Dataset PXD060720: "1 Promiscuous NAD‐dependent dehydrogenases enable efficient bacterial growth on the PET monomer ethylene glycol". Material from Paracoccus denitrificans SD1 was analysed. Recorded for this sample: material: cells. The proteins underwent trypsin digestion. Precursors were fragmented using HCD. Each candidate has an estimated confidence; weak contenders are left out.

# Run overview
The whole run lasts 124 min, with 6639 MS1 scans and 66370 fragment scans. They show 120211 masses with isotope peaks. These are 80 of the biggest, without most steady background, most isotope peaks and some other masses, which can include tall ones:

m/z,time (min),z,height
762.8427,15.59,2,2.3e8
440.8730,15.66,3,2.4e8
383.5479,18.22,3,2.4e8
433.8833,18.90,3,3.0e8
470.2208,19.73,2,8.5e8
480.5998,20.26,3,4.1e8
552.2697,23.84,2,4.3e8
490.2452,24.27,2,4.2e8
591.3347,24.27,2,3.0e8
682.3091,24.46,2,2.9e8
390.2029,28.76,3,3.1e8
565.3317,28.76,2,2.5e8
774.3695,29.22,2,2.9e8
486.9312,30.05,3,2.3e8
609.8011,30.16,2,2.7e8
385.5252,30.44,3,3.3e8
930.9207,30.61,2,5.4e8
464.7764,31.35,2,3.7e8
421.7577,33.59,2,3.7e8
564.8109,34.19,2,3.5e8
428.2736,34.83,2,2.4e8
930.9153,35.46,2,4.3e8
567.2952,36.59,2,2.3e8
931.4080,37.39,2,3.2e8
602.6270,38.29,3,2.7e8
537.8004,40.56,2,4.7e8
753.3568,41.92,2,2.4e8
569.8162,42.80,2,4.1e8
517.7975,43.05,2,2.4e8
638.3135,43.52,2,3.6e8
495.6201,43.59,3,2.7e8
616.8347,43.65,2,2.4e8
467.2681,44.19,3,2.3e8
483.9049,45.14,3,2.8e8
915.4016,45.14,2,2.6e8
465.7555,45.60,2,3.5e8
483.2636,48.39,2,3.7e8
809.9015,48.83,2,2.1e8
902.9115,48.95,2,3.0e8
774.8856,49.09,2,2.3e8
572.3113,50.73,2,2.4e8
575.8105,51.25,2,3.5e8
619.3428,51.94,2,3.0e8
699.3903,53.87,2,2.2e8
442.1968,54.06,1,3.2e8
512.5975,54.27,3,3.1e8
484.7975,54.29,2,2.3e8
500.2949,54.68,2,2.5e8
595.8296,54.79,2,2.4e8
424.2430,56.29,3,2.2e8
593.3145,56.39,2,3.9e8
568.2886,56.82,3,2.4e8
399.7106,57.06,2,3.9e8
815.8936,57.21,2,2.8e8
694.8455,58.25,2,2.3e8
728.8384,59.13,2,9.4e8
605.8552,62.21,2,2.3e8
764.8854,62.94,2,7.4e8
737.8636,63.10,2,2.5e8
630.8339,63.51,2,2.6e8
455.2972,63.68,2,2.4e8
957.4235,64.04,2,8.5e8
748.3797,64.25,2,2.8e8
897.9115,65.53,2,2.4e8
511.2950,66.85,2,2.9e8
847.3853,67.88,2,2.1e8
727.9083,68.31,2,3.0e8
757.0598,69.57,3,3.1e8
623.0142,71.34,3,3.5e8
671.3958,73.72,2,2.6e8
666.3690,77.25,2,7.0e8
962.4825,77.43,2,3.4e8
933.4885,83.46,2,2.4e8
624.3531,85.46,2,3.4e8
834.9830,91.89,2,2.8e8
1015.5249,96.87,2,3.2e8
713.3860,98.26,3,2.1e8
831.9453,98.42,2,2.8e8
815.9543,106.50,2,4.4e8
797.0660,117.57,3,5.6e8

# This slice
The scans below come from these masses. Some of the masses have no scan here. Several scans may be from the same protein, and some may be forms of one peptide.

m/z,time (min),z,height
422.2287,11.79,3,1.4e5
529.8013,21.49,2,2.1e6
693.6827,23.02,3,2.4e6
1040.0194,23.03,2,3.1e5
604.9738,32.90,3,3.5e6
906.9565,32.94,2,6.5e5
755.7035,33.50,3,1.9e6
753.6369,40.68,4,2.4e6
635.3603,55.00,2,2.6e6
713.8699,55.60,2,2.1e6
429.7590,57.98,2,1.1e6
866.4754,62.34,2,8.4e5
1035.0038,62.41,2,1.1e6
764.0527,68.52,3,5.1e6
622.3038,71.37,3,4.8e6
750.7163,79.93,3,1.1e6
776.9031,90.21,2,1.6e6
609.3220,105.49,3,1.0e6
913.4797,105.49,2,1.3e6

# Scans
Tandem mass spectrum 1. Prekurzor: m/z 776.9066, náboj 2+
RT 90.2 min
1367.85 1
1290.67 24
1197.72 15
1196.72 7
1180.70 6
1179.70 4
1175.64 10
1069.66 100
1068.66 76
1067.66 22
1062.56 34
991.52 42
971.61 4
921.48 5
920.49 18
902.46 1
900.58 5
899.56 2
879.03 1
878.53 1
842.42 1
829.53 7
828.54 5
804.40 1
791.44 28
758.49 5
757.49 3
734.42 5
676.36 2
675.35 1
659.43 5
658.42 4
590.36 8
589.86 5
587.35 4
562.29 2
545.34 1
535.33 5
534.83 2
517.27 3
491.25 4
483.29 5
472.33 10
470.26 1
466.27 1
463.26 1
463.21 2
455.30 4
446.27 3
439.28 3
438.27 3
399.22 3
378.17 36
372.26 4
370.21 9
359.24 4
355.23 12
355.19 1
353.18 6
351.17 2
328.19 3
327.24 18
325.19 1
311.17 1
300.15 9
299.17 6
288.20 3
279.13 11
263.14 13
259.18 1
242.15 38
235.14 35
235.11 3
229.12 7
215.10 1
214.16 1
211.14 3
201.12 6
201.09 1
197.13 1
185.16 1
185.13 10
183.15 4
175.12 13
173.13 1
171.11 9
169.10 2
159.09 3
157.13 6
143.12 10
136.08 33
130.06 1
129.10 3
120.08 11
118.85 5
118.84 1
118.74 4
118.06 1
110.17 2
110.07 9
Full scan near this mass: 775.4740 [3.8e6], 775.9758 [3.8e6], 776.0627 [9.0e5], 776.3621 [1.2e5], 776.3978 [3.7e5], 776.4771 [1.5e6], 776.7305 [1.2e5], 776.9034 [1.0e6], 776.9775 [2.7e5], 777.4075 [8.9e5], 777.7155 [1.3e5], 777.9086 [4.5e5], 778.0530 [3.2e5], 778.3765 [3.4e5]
Call: YVDLAAEGFDLALR
Estimated confidence: very high, 99%
Source protein: Transcriptional regulator, LysR family (Pden_4311, A1BA31)
Labelled peaks: 991.52 y9; 378.17 b3; 235.14 a2; 1062.56 y10; 136.08 imm(Y); 791.44 y7; 1290.67 y12; 920.49 y8; 263.14 b2; 175.12 y1; 120.08 imm(F); 472.33 y4; 1175.64 y11; 734.42 y6; 587.35 y5; 491.25 b4; 455.30 y4-17; 359.24 y3; 288.20 y2; 399.22 internal VDLA; 328.19 internal VDL; 562.29 b5
Apparently also in the isolation window: LAGLQPAAAVLVATVR (2+, m/z 775.47): 185.13 b2; 242.15 b3; 355.23 b4; 446.27 y4; 483.29 b5; 545.34 y5; 658.42 y6; 757.49 y7; 1067.66 y11

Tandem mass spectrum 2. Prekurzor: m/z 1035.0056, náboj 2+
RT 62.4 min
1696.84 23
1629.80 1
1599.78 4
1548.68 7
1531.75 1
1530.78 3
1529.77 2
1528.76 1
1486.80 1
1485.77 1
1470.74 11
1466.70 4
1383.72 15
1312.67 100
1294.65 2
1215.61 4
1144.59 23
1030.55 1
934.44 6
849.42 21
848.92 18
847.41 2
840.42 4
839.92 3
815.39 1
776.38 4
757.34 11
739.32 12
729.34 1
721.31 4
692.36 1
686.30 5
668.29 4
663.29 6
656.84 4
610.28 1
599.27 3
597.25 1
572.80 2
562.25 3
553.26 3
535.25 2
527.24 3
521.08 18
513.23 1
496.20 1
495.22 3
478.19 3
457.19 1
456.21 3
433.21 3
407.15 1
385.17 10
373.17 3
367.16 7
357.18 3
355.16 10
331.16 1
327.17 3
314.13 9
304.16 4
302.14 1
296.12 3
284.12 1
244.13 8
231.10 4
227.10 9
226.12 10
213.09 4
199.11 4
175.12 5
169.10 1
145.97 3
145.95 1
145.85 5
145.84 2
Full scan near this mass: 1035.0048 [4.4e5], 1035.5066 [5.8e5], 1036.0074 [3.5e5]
Call: AATEPESAPAPLSALTEEER
Estimated confidence: very high, 99%
Source protein: Translation initiation factor 2 (Pden_1931, A1B3D0)
Labelled peaks: 1312.67 y12; 1144.59 y10; 1696.84 y16; 849.42 y16^2 M+1; 848.92 y16^2; 1383.72 y13; 739.32 b8-18; 757.34 b8; 1470.74 y14; 226.12 b3-18; 355.16 b4-18; 385.17 internal PESA; 227.10 internal EP; 314.13 internal PES; 244.13 b3; 934.44 y8; 663.29 y5; 175.12 y1; 686.30 b7; 668.29 b7-18; 213.09 internal TE-18; 1599.78 y15; 231.10 internal TE; 776.38 y6; 840.42 y16-17^2; 1215.61 y11; 656.84 y12^2; 304.16 y2; 199.11 internal EP-28; 839.92 y16-18^2; 373.17 b4; 562.25 y4; 553.26 internal PESAPA; 327.17 internal SAPA; 296.12 internal PES-18; 433.21 y3; 599.27 b6; 572.80 y10^2; 847.41 y7; 1294.65 y12-18; 729.34 a8; 284.12 internal ATE-18; 457.19 internal TEPE; 692.36 y13^2; 302.14 internal ATE; 169.10 internal AP

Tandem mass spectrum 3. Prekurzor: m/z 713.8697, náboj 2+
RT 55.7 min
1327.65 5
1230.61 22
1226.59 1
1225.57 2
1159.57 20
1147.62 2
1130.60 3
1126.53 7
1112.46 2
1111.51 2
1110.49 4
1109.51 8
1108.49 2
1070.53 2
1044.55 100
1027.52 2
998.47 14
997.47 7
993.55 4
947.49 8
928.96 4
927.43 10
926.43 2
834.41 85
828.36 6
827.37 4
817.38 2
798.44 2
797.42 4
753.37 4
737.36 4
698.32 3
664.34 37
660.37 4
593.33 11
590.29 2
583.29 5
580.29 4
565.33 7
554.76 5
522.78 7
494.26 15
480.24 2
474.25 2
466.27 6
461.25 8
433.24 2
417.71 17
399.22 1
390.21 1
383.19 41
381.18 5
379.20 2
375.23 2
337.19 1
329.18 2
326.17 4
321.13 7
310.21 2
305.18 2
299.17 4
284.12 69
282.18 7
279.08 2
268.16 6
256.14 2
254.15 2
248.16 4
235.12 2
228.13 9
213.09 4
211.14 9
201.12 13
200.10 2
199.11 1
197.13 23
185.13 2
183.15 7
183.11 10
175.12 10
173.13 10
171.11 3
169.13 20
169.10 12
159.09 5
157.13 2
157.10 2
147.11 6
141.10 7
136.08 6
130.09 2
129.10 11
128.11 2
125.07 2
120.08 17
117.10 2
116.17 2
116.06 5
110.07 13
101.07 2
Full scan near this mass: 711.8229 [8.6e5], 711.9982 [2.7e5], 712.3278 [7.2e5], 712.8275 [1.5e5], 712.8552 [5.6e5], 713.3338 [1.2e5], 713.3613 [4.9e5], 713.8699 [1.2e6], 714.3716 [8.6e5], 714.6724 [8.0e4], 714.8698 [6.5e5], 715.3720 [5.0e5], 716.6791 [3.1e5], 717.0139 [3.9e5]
Call: VPADPLPFEASQR
Estimated confidence: very high, 99%
Source protein: Translation initiation factor 2 (Pden_1931, A1B3D0)
Labelled peaks: 1044.55 y9; 834.41 y7; 284.12 internal PAD; 383.19 b4; 664.34 y12^2; 197.13 b2; 1230.61 y11; 1159.57 y10; 169.13 a2; 417.71 y7^2; 120.08 imm(F); 494.26 internal PADPL; 169.10 internal PA; 593.33 b6; 175.12 y1; 211.14 internal PL; 947.49 y8; 461.25 y4; 522.78 y9^2; 183.15 internal PL-28; 565.33 a6; 141.10 internal PA-28; 268.16 b3; 381.18 internal PADP; 580.29 y10^2; 737.36 y6; 213.09 internal DP; 326.17 internal DPL; 101.07 imm(Q); 817.38 y7-17; 480.24 b5; 1027.52 y9-17; 474.25 y8^2; 590.29 y5; 390.21 y3

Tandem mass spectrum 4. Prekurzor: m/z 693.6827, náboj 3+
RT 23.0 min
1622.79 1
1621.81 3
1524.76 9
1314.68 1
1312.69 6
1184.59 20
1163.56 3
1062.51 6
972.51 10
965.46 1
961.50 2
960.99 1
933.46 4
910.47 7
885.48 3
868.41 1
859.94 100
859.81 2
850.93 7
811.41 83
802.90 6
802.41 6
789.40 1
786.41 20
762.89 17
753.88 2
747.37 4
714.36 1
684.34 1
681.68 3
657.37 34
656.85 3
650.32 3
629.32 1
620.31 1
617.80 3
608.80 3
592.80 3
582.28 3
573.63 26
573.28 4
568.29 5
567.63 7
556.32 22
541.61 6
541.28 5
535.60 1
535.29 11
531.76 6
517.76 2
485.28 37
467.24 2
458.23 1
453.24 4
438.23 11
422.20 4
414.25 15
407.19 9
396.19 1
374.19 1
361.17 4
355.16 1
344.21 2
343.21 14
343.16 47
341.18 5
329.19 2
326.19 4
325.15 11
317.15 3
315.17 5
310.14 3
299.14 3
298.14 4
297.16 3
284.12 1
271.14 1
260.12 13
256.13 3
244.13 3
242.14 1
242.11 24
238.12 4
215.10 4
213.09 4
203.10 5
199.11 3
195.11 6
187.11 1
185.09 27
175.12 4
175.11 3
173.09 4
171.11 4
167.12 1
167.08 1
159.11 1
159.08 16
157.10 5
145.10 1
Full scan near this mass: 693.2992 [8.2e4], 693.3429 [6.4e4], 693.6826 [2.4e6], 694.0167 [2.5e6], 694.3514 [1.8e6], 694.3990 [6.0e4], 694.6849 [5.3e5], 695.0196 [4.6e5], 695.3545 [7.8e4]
Call: SATTPPPDKPDSVETAAAPAR
Estimated confidence: very high, 99%
Source protein: Translation initiation factor 2 (Pden_1931, A1B3D0)
Labelled peaks: 859.94 y17^2; 811.41 y16^2; 343.16 b4-18; 485.28 y5; 657.37 y7; 185.09 internal PD-28; 242.11 b3-18; 556.32 y6; 786.41 y8; 1184.59 y12; 762.89 y15^2; 159.08 b2; 414.25 y4; 343.21 y3; 260.12 b3; 535.29 internal PPPDK; 438.23 internal PPDK; 972.51 y10; 407.19 internal PPPD; 1524.76 y15; 910.47 y18^2; 850.93 y17-18^2; 802.41 y16-18^2; 1312.69 y13; 802.90 y16-17^2; 195.11 internal PP; 315.17 internal TAAA; 341.18 internal PDK; 203.10 internal TT; 213.09 internal PD; 326.19 y3-17; 175.12 y1; 171.11 internal TP-28; 361.17 b4; 173.09 internal AT; 244.13 internal DK; 656.85 y13^2; 199.11 internal TP; 592.80 y12^2; 310.14 internal PPD; 175.11 internal TT-28; 650.32 internal PPDKPD; 885.48 y9; 1621.81 y16; 329.19 y7^2; 961.50 y19^2 M+1; 753.88 y15-18^2; 167.12 internal PP-28; 458.23 b5; 145.10 internal AT-28; 960.99 y19^2; 714.36 y14^2; 187.11 internal SV; 159.11 internal SV-28

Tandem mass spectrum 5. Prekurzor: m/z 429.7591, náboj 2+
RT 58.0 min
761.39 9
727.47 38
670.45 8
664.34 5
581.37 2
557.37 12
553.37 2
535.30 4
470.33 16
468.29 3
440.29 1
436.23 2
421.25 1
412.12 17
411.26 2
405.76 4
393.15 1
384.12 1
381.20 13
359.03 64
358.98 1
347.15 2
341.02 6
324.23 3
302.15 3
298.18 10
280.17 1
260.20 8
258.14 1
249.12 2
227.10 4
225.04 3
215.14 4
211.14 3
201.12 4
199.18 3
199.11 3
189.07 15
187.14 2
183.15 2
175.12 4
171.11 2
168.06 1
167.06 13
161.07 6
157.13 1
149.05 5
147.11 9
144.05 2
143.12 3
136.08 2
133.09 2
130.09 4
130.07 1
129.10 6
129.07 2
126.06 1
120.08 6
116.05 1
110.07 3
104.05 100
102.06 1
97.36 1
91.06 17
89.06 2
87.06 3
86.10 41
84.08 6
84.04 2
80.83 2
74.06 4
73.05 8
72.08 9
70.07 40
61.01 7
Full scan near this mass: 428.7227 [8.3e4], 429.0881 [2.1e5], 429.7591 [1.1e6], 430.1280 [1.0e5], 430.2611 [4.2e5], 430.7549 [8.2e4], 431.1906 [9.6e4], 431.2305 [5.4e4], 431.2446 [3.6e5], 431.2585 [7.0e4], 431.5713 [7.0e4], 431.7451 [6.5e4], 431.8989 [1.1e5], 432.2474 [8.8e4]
Call: MGLSPLLK
Estimated confidence: very high, 99%
Source protein: Transcriptional regulator, LysR family (Pden_4311, A1BA31)
Labelled peaks: 104.05 imm(M); 86.10 imm(L/I); 70.07 imm(P); 727.47 y7; 470.33 y4; 189.07 b2; 557.37 y5; 298.18 internal LSP; 147.11 y1; 260.20 y2; 670.45 y6; 84.08 imm(K-17); 129.10 y1-18; 161.07 a2; 201.12 internal LS; 130.09 y1-17; 302.15 b3; 324.23 internal PLL; 211.14 internal PL; 143.12 internal GL-28; 411.26 internal LSPL; 183.15 internal PL-28; 171.11 internal GL; 258.14 internal GLS; 421.25 precursor-17^2; 280.17 internal LSP-18

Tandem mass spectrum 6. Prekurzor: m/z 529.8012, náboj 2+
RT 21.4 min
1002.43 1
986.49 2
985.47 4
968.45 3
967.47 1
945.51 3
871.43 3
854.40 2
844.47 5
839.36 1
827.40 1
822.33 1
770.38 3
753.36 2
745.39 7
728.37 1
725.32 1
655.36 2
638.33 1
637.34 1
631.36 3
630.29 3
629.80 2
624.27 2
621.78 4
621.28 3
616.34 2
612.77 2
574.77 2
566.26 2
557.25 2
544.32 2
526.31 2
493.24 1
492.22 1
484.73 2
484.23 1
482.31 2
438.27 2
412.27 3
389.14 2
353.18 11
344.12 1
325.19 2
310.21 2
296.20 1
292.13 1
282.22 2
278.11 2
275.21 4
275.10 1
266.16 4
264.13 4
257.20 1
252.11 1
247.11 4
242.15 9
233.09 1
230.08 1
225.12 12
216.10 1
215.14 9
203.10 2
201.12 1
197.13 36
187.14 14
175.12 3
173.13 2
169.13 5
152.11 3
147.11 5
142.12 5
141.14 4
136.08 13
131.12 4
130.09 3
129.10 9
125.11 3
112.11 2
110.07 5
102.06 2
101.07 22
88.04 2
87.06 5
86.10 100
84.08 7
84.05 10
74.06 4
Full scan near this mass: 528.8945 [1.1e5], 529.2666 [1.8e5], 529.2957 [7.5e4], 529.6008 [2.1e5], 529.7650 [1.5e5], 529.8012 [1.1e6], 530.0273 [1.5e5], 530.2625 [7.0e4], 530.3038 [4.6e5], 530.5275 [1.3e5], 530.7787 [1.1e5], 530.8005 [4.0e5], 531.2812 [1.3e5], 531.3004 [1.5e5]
Call: ITVNSAQAVR
Estimated confidence: very high, 99%
Source protein: Transcriptional regulator, LysR family (Pden_4311, A1BA31)
Labelled peaks: 86.10 imm(L/I); 197.13 b2-18; 101.07 imm(Q); 187.14 a2; 84.05 imm(Q-17); 215.14 b2; 745.39 y7; 844.47 y8; 87.06 imm(N); 74.06 imm(T); 175.12 y1; 945.51 y9; 173.13 internal TV-28; 544.32 y5; 296.20 b3-18; 201.12 internal TV; 728.37 y7-17

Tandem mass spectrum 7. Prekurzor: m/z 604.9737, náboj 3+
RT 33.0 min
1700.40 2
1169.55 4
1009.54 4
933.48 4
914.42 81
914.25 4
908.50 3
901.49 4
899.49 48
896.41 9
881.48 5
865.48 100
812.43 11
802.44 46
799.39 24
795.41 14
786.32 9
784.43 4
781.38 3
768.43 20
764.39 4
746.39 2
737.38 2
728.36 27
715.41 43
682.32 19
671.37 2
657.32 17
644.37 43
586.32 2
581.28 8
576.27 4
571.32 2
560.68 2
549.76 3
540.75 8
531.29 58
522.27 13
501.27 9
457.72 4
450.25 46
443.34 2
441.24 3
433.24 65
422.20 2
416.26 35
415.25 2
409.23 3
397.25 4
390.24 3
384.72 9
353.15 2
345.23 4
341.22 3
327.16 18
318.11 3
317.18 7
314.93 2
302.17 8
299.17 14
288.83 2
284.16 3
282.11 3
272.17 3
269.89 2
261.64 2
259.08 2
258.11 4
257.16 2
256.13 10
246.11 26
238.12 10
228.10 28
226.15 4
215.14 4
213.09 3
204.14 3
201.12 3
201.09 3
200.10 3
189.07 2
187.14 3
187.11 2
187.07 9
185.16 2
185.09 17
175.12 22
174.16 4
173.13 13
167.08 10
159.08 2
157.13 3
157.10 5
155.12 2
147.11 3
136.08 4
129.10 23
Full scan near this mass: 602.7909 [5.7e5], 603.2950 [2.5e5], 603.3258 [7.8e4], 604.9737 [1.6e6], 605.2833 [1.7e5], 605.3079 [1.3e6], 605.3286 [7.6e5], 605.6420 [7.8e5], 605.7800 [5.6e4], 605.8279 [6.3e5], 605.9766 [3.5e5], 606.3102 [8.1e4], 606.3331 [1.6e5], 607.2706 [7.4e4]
Call: KPGTASDAADPSAIDAAVR
Estimated confidence: very high, 99%
Source protein: Translation initiation factor 2 (Pden_1931, A1B3D0)
Labelled peaks: 914.42 b10; 531.29 y5; 899.49 y9; 450.25 y9^2; 802.44 y8; 715.41 y7; 644.37 y6; 416.26 y4; 728.36 b8; 799.39 b9; 175.12 y1; 327.16 internal PGTA; 185.09 internal PS; 657.32 b7; 167.08 internal PS-18; 238.12 internal PGT-18; 256.13 internal PGT; 187.07 internal DA; 896.41 b10-18; 540.75 b12-18^2; 157.10 internal PS-28; 881.48 y9-18; 457.72 b10^2; 1169.55 b13; 345.23 y3; 258.11 internal DAA; 784.43 y8-18; 576.27 b13-18^2; 226.15 b2; 549.76 b12^2; 441.24 y9-18^2; 213.09 internal DP; 781.38 b9-18; 159.08 internal GT; 257.16 y2-17
Apparently also in the isolation window: SITIITGDHPR (2+, m/z 605.33): 201.12 b2; 272.17 y2; 302.17 b3; 409.23 y3; 581.28 y5; 682.32 y6; 795.41 y7; 908.50 y8; 1009.54 y9

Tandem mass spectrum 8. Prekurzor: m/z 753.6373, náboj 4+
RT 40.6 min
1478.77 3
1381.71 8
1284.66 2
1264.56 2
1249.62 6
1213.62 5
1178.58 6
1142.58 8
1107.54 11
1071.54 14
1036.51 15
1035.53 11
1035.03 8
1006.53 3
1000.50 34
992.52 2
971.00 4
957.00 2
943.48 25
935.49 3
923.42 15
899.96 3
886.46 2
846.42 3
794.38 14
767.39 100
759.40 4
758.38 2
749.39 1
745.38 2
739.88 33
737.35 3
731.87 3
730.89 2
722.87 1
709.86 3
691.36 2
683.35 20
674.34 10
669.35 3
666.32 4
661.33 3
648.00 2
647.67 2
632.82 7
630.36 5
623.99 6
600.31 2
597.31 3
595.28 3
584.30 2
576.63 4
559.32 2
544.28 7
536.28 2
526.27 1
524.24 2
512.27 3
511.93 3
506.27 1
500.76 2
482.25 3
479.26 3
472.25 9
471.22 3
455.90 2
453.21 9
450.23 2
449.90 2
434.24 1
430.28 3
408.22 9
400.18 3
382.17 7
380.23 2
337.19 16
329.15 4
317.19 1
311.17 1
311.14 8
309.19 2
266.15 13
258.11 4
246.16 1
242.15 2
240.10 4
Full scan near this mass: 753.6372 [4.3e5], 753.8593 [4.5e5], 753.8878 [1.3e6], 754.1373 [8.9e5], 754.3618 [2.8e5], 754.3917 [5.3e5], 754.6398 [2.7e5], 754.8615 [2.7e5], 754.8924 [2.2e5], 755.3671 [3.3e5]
Call: RGERPPAASEAAATPAPPAAAAGPSEAELAAR
Estimated confidence: very high, 99%
Source protein: Translation initiation factor 2 (Pden_1931, A1B3D0)
Labelled peaks: 767.39 b16^2; 1000.50 y10; 739.88 y16^2; 943.48 y9; 683.35 b14^2; 337.19 internal PPAA; 1036.51 y23-18^2; 1071.54 y11; 266.15 internal PPA; 1035.53 b23^2 M+1; 674.34 b14-18^2; 408.22 internal PPAAA; 472.25 y9^2; 1035.03 b23^2; 1142.58 y12; 1381.71 y15; 544.28 b17^3; 632.82 b13^2; 623.99 b20^3; 1213.62 y13; 630.36 y6; 576.63 b18^3; 971.00 b21^2; 759.40 y7; 899.96 b19^2; 846.42 y8; 1006.53 b22^2; 479.26 internal PPAAAA; 1478.77 y16; 731.87 b15^2; 512.27 b16^3 M+1; 482.25 b4-17; 511.93 b16^3; 430.28 y4; 597.31 b12^2; 935.49 b20^2; 648.00 b21^3 M+1; 536.28 y11^2; 758.38 b16-18^2; 1284.66 y14; 455.90 b14^3; 600.31 b19^3; 559.32 y5; 691.36 y15^2; 500.76 y10^2; 647.67 b21^3; 730.89 y16-18^2; 317.19 y3; 749.39 precursor-17^4; 526.27 b10^2; 246.16 y2; 722.87 b15-18^2; 434.24 internal PAPPA; 311.17 internal PAAA

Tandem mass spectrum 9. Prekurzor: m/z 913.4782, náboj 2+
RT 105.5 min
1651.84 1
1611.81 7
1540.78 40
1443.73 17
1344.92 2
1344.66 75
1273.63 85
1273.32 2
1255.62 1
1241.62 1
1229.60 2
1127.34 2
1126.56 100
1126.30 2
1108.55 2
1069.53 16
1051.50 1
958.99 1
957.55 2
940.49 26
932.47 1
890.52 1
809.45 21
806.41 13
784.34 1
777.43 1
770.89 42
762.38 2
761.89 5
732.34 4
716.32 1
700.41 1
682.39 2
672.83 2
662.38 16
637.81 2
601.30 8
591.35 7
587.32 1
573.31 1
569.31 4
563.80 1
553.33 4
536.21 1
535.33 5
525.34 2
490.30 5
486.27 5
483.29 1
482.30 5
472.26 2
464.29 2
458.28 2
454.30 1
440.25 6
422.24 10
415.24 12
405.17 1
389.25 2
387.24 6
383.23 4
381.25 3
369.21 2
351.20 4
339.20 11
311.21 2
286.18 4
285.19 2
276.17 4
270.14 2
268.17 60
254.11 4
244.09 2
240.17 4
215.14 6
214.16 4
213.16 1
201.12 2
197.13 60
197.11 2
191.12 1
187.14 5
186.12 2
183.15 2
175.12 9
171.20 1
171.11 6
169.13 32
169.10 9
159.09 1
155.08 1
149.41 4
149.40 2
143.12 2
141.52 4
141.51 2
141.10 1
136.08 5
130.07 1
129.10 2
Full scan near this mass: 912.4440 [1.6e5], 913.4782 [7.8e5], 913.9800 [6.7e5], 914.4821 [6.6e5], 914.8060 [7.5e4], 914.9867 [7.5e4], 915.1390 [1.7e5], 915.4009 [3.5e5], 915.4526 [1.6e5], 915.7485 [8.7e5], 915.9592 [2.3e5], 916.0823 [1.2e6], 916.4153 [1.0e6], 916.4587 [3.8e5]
Call: ITAPVAFGEMFATTLTR
Estimated confidence: very high, 99%
Source protein: Transcriptional regulator, LysR family (Pden_4311, A1BA31)
Labelled peaks: 1126.56 y10; 1273.63 y11; 1344.66 y12; 197.13 b2-18; 268.17 b3-18; 770.89 y14^2; 1540.78 y14; 940.49 y8; 809.45 y7; 1443.73 y13; 662.38 y6; 1069.53 y9; 806.41 y15^2; 415.24 internal PVAF; 339.20 internal APVA; 175.12 y1; 169.10 internal AP; 601.30 internal PVAFGE; 1611.81 y15; 591.35 y5; 215.14 b2; 171.11 internal VA; 482.30 b5; 187.14 a2; 490.30 y4; 535.33 b6-18; 761.89 y14-18^2; 553.33 b6; 383.23 b4; 286.18 b3; 276.17 y2; 682.39 b7-18; 762.38 y14-17^2; 672.83 y12^2; 389.25 y3; 369.21 internal TAPV; 464.29 b5-18; 143.12 internal VA-28; 1108.55 y10-18; 270.14 internal TAP; 454.30 a5; 1255.62 y11-18; 141.10 internal AP-28; 700.41 b7; 405.17 internal AFGE; 1651.84 b16

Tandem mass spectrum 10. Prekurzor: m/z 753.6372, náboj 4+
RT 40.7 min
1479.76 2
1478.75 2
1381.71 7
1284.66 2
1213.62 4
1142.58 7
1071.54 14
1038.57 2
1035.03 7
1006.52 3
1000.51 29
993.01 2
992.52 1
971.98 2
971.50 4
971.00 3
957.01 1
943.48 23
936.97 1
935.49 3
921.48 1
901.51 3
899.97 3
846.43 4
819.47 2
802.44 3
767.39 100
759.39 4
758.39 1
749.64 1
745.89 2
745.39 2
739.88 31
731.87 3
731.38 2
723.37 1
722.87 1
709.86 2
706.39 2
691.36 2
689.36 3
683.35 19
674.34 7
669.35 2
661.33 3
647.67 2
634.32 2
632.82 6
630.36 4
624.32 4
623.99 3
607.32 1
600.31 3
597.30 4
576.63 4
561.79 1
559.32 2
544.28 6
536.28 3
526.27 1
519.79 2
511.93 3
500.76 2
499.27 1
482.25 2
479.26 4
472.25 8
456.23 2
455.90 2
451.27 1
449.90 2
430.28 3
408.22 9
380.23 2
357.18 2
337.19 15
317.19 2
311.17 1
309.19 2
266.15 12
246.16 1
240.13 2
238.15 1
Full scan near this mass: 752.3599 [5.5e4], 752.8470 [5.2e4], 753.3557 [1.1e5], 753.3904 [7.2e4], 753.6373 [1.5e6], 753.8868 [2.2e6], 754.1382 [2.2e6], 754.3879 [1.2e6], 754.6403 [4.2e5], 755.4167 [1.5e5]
Same precursor as scan 8 and at about the same time. The peaks in common include scan 8's y11^2, y12, y13, y14, y15, y15^2, y16 and y16^2.
Call: RGERPPAASEAAATPAPPAAAAGPSEAELAAR
Estimated confidence: very high, 99%
Source protein: Translation initiation factor 2 (Pden_1931, A1B3D0)
Labelled peaks: 767.39 b16^2; 739.88 y16^2; 1000.51 y10; 943.48 y9; 683.35 b14^2; 337.19 internal PPAA; 1071.54 y11; 266.15 internal PPA; 408.22 internal PPAAA; 472.25 y9^2; 1035.03 b23^2; 1142.58 y12; 674.34 b14-18^2; 1381.71 y15; 544.28 b17^3; 632.82 b13^2; 624.32 b20^3 M+1; 971.50 b21^2 M+1; 630.36 y6; 846.43 y8; 597.30 b12^2; 576.63 b18^3; 1213.62 y13; 759.39 y7; 479.26 internal PPAAAA; 1006.52 b22^2; 935.49 b20^2; 971.00 b21^2; 600.31 b19^3; 623.99 b20^3; 899.97 b19^2; 731.87 b15^2; 430.28 y4; 511.93 b16^3; 536.28 y11^2; 1479.76 y16 M+1; 691.36 y15^2; 559.32 y5; 647.67 b21^3; 456.23 b14^3 M+1; 455.90 b14^3; 317.19 y3; 500.76 y10^2; 1284.66 y14; 634.32 y14-17^2; 1478.75 y16; 240.13 internal PAA; 482.25 b4-17; 723.37 b15-18^2 M+1; 758.39 b16-18^2; 607.32 y13^2; 499.27 b4; 561.79 b11^2; 936.97 y21-17^2; 526.27 b10^2; 246.16 y2; 311.17 internal PAAA; 722.87 b15-18^2

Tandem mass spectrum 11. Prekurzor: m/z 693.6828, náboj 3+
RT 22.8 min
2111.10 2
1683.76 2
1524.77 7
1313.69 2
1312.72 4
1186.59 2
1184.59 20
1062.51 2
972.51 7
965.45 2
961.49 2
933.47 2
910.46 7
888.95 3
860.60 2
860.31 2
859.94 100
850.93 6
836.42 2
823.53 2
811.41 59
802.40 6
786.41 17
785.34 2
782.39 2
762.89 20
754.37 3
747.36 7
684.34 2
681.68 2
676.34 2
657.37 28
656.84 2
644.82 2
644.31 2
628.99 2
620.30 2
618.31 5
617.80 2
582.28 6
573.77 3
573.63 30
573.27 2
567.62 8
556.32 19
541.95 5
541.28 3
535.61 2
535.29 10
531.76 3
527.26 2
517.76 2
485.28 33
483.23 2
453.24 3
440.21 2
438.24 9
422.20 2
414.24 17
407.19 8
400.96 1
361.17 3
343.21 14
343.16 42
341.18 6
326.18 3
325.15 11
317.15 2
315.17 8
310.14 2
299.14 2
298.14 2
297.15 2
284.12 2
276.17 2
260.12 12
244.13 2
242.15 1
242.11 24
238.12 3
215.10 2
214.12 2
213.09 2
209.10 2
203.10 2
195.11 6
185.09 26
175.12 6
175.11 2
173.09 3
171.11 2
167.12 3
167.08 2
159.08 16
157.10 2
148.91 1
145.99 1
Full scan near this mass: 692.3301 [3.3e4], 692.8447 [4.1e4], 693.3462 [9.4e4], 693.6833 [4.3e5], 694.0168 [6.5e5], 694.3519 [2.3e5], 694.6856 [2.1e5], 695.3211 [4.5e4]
The same precursor as scan 4 and at about the same time. Recurring here: scan 4's y8, y10, y12, y15, y15^2, y16^2, y17^2 and y18^2.
Call: SATTPPPDKPDSVETAAAPAR
Estimated confidence: very high, 99%
Source protein: Translation initiation factor 2 (Pden_1931, A1B3D0)
Labelled peaks: 859.94 y17^2; 811.41 y16^2; 343.16 b4-18; 485.28 y5; 657.37 y7; 185.09 internal PD-28; 242.11 b3-18; 1184.59 y12; 762.89 y15^2; 556.32 y6; 786.41 y8; 414.24 y4; 159.08 b2; 343.21 y3; 260.12 b3; 535.29 internal PPPDK; 438.24 internal PPDK; 407.19 internal PPPD; 315.17 internal TAAA; 910.46 y18^2; 972.51 y10; 1524.77 y15; 175.12 y1; 341.18 internal PDK; 802.40 y16-18^2; 850.93 y17-18^2; 195.11 internal PP; 326.18 y3-17; 361.17 b4; 173.09 internal AT; 754.37 y15-17^2; 167.12 internal PP-28; 175.11 internal TT-28; 244.13 internal DK; 213.09 internal PD; 203.10 internal TT; 440.21 b5-18; 214.12 internal AAA; 310.14 internal PPD

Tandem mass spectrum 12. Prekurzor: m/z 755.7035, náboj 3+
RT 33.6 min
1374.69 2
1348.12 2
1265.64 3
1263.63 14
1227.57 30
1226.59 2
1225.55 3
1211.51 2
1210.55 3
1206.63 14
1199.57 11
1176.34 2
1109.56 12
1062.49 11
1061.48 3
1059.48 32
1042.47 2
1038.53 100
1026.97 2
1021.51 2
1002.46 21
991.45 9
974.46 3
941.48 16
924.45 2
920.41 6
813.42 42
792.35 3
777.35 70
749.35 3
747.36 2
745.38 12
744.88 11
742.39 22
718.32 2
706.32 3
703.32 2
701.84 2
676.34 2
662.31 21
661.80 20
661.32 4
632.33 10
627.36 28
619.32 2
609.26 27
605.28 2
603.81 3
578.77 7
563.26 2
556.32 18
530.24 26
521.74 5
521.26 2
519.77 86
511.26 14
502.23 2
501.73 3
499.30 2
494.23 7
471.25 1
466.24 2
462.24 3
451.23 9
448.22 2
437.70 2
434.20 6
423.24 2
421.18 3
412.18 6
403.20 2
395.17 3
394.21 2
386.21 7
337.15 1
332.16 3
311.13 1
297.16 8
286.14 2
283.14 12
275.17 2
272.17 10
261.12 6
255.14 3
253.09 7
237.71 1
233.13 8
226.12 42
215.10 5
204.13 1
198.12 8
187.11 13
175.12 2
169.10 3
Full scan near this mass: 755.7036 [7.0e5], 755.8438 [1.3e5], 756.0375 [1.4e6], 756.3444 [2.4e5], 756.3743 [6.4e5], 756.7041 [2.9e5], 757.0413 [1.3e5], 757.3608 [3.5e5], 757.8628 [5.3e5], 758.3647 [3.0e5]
Call: DVAAHDPAPQGPAPQADAGLNPR
Estimated confidence: very high, 99%
Source protein: Translation initiation factor 2 (Pden_1931, A1B3D0)
Labelled peaks: 1038.53 y10; 519.77 y10^2; 777.35 b8; 813.42 y8; 226.12 internal PQ; 1059.48 b11; 1227.57 b13; 627.36 y6; 609.26 b6; 530.24 b11^2; 742.39 y7; 1002.46 b10; 556.32 y5; 941.48 y9; 1263.63 y13; 1206.63 y12; 511.26 y10-17^2; 187.11 a2; 745.38 y15^2 M+1; 283.14 internal PQG; 1109.56 y11; 1199.57 a13; 744.88 y15^2; 272.17 y2; 632.33 y13^2; 451.23 internal PAPQG; 297.16 internal APQ; 198.12 internal PQ-28; 578.77 b12^2; 253.09 internal HD; 386.21 y3; 494.23 b5; 412.18 internal PQAD; 215.10 b2; 521.74 b11-17^2; 1210.55 b13-17; 421.18 internal AHDP; 501.73 b10^2; 706.32 b7; 169.10 internal PA; 255.14 y2-17; 395.17 internal AAHD; 462.24 y9-18^2; 603.81 y12^2; 286.14 b3; 924.45 y9-17; 1042.47 b11-17; 1374.69 y14-17; 1021.51 y10-17; 394.21 internal PAPQ; 499.30 y4; 605.28 b13-18^2; 466.24 a5; 175.12 y1; 437.70 b9^2; 471.25 y9^2
Apparently also in the isolation window: STPYAAQMAAEDAGK (2+, m/z 755.84): 204.13 y2; 275.17 y3; 661.32 y7; 792.35 y8; 920.41 y9; 991.45 y10; 1062.49 y11; 1225.55 y12

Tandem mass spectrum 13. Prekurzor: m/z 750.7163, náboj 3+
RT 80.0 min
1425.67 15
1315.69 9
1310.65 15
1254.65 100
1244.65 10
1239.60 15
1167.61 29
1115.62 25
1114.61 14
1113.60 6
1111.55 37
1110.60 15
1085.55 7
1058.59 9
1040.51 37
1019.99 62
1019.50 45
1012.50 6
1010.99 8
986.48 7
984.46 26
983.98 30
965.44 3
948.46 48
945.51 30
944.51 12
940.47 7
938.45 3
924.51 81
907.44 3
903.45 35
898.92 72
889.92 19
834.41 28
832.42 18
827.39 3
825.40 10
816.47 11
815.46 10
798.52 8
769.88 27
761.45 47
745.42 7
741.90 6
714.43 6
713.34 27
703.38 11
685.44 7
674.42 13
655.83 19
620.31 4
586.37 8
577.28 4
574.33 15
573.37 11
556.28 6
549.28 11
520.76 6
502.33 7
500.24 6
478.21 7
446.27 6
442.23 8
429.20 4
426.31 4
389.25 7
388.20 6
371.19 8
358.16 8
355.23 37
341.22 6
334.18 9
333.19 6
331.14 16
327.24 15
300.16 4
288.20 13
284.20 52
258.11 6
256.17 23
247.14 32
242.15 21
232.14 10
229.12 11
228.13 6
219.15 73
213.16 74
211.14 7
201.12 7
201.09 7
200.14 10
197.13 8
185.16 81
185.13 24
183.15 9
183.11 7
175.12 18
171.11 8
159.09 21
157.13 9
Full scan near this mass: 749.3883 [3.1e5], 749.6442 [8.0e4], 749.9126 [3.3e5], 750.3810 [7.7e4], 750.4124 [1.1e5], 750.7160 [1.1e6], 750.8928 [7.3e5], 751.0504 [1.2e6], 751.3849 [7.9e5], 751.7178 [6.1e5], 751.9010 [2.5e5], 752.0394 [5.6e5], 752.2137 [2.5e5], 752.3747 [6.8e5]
Call: VLAAVEELDAQAHAEEGALTGR
Estimated confidence: very high, 99%
Source protein: Transcriptional regulator, LysR family (Pden_4311, A1BA31)
Labelled peaks: 185.16 a2; 213.16 b2; 898.92 y17^2; 1019.99 y20^2 M+1; 284.20 b3; 948.46 y18^2; 1019.50 y20^2; 1040.51 y10; 1111.55 y11; 355.23 b4; 903.45 y9; 983.98 y19^2; 834.41 y16^2; 769.88 y15^2; 713.34 y14^2; 185.13 internal LA; 256.17 internal LAA; 242.15 internal AAV; 655.83 y13^2; 889.92 y17-18^2; 832.42 y8; 175.12 y1; 574.33 y6; 1239.60 y12; 1310.65 y13; 327.24 a4; 1425.67 y14; 229.12 internal VE; 703.38 y7; 825.40 y16-18^2; 232.14 y2; 157.13 internal LA-28; 1010.99 y20-17^2; 358.16 internal VEE; 371.19 internal AAVE; 171.11 internal AV; 201.12 internal VE-28; 201.09 internal AE; 520.76 y10^2; 556.28 y11^2; 333.19 y3; 446.27 y4; 258.11 internal EGA; 620.31 y12^2; 429.20 internal AVEE; 300.16 internal AVE

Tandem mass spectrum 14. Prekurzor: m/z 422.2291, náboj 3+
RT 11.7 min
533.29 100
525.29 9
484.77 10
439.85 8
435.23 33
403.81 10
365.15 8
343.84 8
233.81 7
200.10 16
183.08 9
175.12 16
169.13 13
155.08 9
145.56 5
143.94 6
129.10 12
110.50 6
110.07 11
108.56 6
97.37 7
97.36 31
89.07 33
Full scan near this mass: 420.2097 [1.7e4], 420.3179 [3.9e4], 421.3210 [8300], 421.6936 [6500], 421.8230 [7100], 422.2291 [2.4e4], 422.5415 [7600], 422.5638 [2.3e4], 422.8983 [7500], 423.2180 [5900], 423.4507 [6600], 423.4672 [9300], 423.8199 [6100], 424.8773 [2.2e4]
Call: AQPVGSARPPER
Estimated confidence: high, 90%
Source protein: Translation initiation factor 2 (Pden_1931, A1B3D0)
Labelled peaks: 533.29 y10^2; 435.23 y8^2; 200.10 b2; 175.12 y1; 484.77 y9^2; 183.08 b2-17

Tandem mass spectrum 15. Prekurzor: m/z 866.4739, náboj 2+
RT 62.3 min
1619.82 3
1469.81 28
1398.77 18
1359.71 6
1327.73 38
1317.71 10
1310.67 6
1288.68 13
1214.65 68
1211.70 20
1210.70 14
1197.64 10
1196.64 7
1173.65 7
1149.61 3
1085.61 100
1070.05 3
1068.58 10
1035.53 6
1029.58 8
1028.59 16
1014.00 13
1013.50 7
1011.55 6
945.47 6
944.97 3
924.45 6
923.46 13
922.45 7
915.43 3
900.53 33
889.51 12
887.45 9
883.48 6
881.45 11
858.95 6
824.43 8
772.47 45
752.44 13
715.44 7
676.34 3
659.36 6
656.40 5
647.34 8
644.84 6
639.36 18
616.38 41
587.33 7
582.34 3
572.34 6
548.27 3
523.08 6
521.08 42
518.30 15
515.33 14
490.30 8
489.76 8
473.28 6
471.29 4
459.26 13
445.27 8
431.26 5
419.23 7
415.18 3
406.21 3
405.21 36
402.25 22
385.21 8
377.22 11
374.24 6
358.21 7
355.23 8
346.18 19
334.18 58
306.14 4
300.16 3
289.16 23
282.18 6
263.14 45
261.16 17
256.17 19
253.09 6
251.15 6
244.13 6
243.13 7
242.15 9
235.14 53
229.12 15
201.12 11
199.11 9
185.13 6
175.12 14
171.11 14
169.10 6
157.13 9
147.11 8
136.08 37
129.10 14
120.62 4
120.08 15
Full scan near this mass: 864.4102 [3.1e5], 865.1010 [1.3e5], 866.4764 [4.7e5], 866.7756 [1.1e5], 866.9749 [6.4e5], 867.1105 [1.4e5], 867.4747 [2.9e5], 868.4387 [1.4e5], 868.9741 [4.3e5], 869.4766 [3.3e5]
Call: YVAALEGQQGVTLLNR
Estimated confidence: very high, 99%
Source protein: Transcriptional regulator, LysR family (Pden_4311, A1BA31)
Labelled peaks: 1085.61 y10; 1214.65 y11; 334.18 b3; 235.14 a2; 772.47 y7; 263.14 b2; 616.38 y5; 1327.73 y12; 136.08 imm(Y); 405.21 b4; 900.53 y8; 1469.81 y14; 289.16 y2; 402.25 y3; 256.17 internal AAL; 1398.77 y13; 1028.59 y9; 518.30 b5; 175.12 y1; 515.33 y4; 171.11 internal VA; 377.22 a4; 201.12 internal VT; 1197.64 y11-17; 1068.58 y10-17; 242.15 internal VAA; 157.13 internal AL-28; 385.21 internal AALE; 355.23 internal VAAL; 647.34 b6; 490.30 a5; 243.13 internal LE; 715.44 y6; 1196.64 y11-18; 185.13 internal AL; 1011.55 y9-17
Apparently also in the isolation window: VEADPALISPDYAIEK (2+, m/z 865.95): 147.11 y1; 229.12 b2; 300.16 b3; 415.18 b4; 922.45 y8; 1035.53 y9

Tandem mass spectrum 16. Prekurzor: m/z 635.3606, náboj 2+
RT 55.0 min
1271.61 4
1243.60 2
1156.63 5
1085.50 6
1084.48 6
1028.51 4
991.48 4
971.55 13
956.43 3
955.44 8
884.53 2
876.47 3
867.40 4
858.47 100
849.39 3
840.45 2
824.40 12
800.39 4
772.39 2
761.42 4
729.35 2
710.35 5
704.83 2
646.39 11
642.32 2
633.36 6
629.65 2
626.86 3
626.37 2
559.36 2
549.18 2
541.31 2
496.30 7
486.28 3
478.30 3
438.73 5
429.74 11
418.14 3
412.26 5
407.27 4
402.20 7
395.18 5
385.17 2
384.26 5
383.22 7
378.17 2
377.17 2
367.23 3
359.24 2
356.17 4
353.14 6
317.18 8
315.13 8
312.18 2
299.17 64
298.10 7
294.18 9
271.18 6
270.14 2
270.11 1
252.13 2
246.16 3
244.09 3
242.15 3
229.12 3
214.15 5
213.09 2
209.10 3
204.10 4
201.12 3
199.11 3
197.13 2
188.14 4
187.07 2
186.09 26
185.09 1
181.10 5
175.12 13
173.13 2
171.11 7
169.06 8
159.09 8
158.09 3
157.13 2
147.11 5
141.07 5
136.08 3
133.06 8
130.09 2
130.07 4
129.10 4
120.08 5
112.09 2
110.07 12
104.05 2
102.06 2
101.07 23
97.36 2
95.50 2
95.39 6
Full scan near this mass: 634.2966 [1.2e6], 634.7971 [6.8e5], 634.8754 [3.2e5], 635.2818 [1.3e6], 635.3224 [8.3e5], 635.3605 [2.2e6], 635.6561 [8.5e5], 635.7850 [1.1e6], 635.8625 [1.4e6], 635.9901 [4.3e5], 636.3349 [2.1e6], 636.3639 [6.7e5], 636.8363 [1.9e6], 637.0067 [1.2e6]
Call: IGQLPDSSLIAR
Estimated confidence: very high, 99%
Source protein: Transcriptional regulator, LysR family (Pden_4311, A1BA31)
Labelled peaks: 858.47 y8; 299.17 b3; 186.09 internal GQ; 101.07 imm(Q); 175.12 y1; 971.55 y9; 646.39 y6; 429.74 y8^2; 171.11 b2; 271.18 a3; 384.26 a4; 412.26 b4; 1156.63 y11; 214.15 internal QL-28; 761.42 y7; 158.09 y1-17; 486.28 y9^2; 201.12 internal SL; 242.15 internal QL; 246.16 y2; 173.13 internal SL-28; 559.36 y5; 541.31 y10-18^2; 359.24 y3; 213.09 internal PD; 112.09 imm(R-17); 185.09 internal PD-28

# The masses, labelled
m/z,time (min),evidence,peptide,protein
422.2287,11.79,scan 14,AQPVGSARPPER,Translation initiation factor 2 (A1B3D0)
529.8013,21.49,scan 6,ITVNSAQAVR,"Transcriptional regulator, LysR family (A1BA31)"
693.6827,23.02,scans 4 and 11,SATTPPPDKPDSVETAAAPAR,Translation initiation factor 2 (A1B3D0)
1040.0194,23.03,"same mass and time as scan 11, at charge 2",SATTPPPDKPDSVETAAAPAR,Translation initiation factor 2 (A1B3D0)
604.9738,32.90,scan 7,KPGTASDAADPSAIDAAVR,Translation initiation factor 2 (A1B3D0)
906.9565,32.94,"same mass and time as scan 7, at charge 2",KPGTASDAADPSAIDAAVR,Translation initiation factor 2 (A1B3D0)
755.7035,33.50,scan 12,DVAAHDPAPQGPAPQADAGLNPR,Translation initiation factor 2 (A1B3D0)
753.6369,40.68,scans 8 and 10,RGERPPAASEAAATPAPPAAAAGPSEAELAAR,Translation initiation factor 2 (A1B3D0)
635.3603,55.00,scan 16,IGQLPDSSLIAR,"Transcriptional regulator, LysR family (A1BA31)"
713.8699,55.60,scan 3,VPADPLPFEASQR,Translation initiation factor 2 (A1B3D0)
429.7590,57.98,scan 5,MGLSPLLK,"Transcriptional regulator, LysR family (A1BA31)"
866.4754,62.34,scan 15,YVAALEGQQGVTLLNR,"Transcriptional regulator, LysR family (A1BA31)"
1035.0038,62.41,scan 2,AATEPESAPAPLSALTEEER,Translation initiation factor 2 (A1B3D0)
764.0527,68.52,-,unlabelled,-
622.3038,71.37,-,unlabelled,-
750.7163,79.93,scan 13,VLAAVEELDAQAHAEEGALTGR,"Transcriptional regulator, LysR family (A1BA31)"
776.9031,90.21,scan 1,YVDLAAEGFDLALR,"Transcriptional regulator, LysR family (A1BA31)"
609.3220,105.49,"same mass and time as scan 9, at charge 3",ITAPVAFGEMFATTLTR,"Transcriptional regulator, LysR family (A1BA31)"
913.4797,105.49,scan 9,ITAPVAFGEMFATTLTR,"Transcriptional regulator, LysR family (A1BA31)"

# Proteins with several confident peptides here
- Scans 1, 5, 6, 9, 13, 15 and 16: 7 peptides of Transcriptional regulator, LysR family (Pden_4311, A1BA31). These scans cover residues 36-51, 72-93, 96-112, 131-156, 218-227 and 290-297 of its 303 residues.
- Scans 2, 3, 4, 7, 8, 10, 11, 12 and 14: 7 peptides of Translation initiation factor 2 (Pden_1931, A1B3D0). These scans cover residues 409-431, 544-563, 677-689, 691-702, 806-845 and 908-939 of its 1096 residues.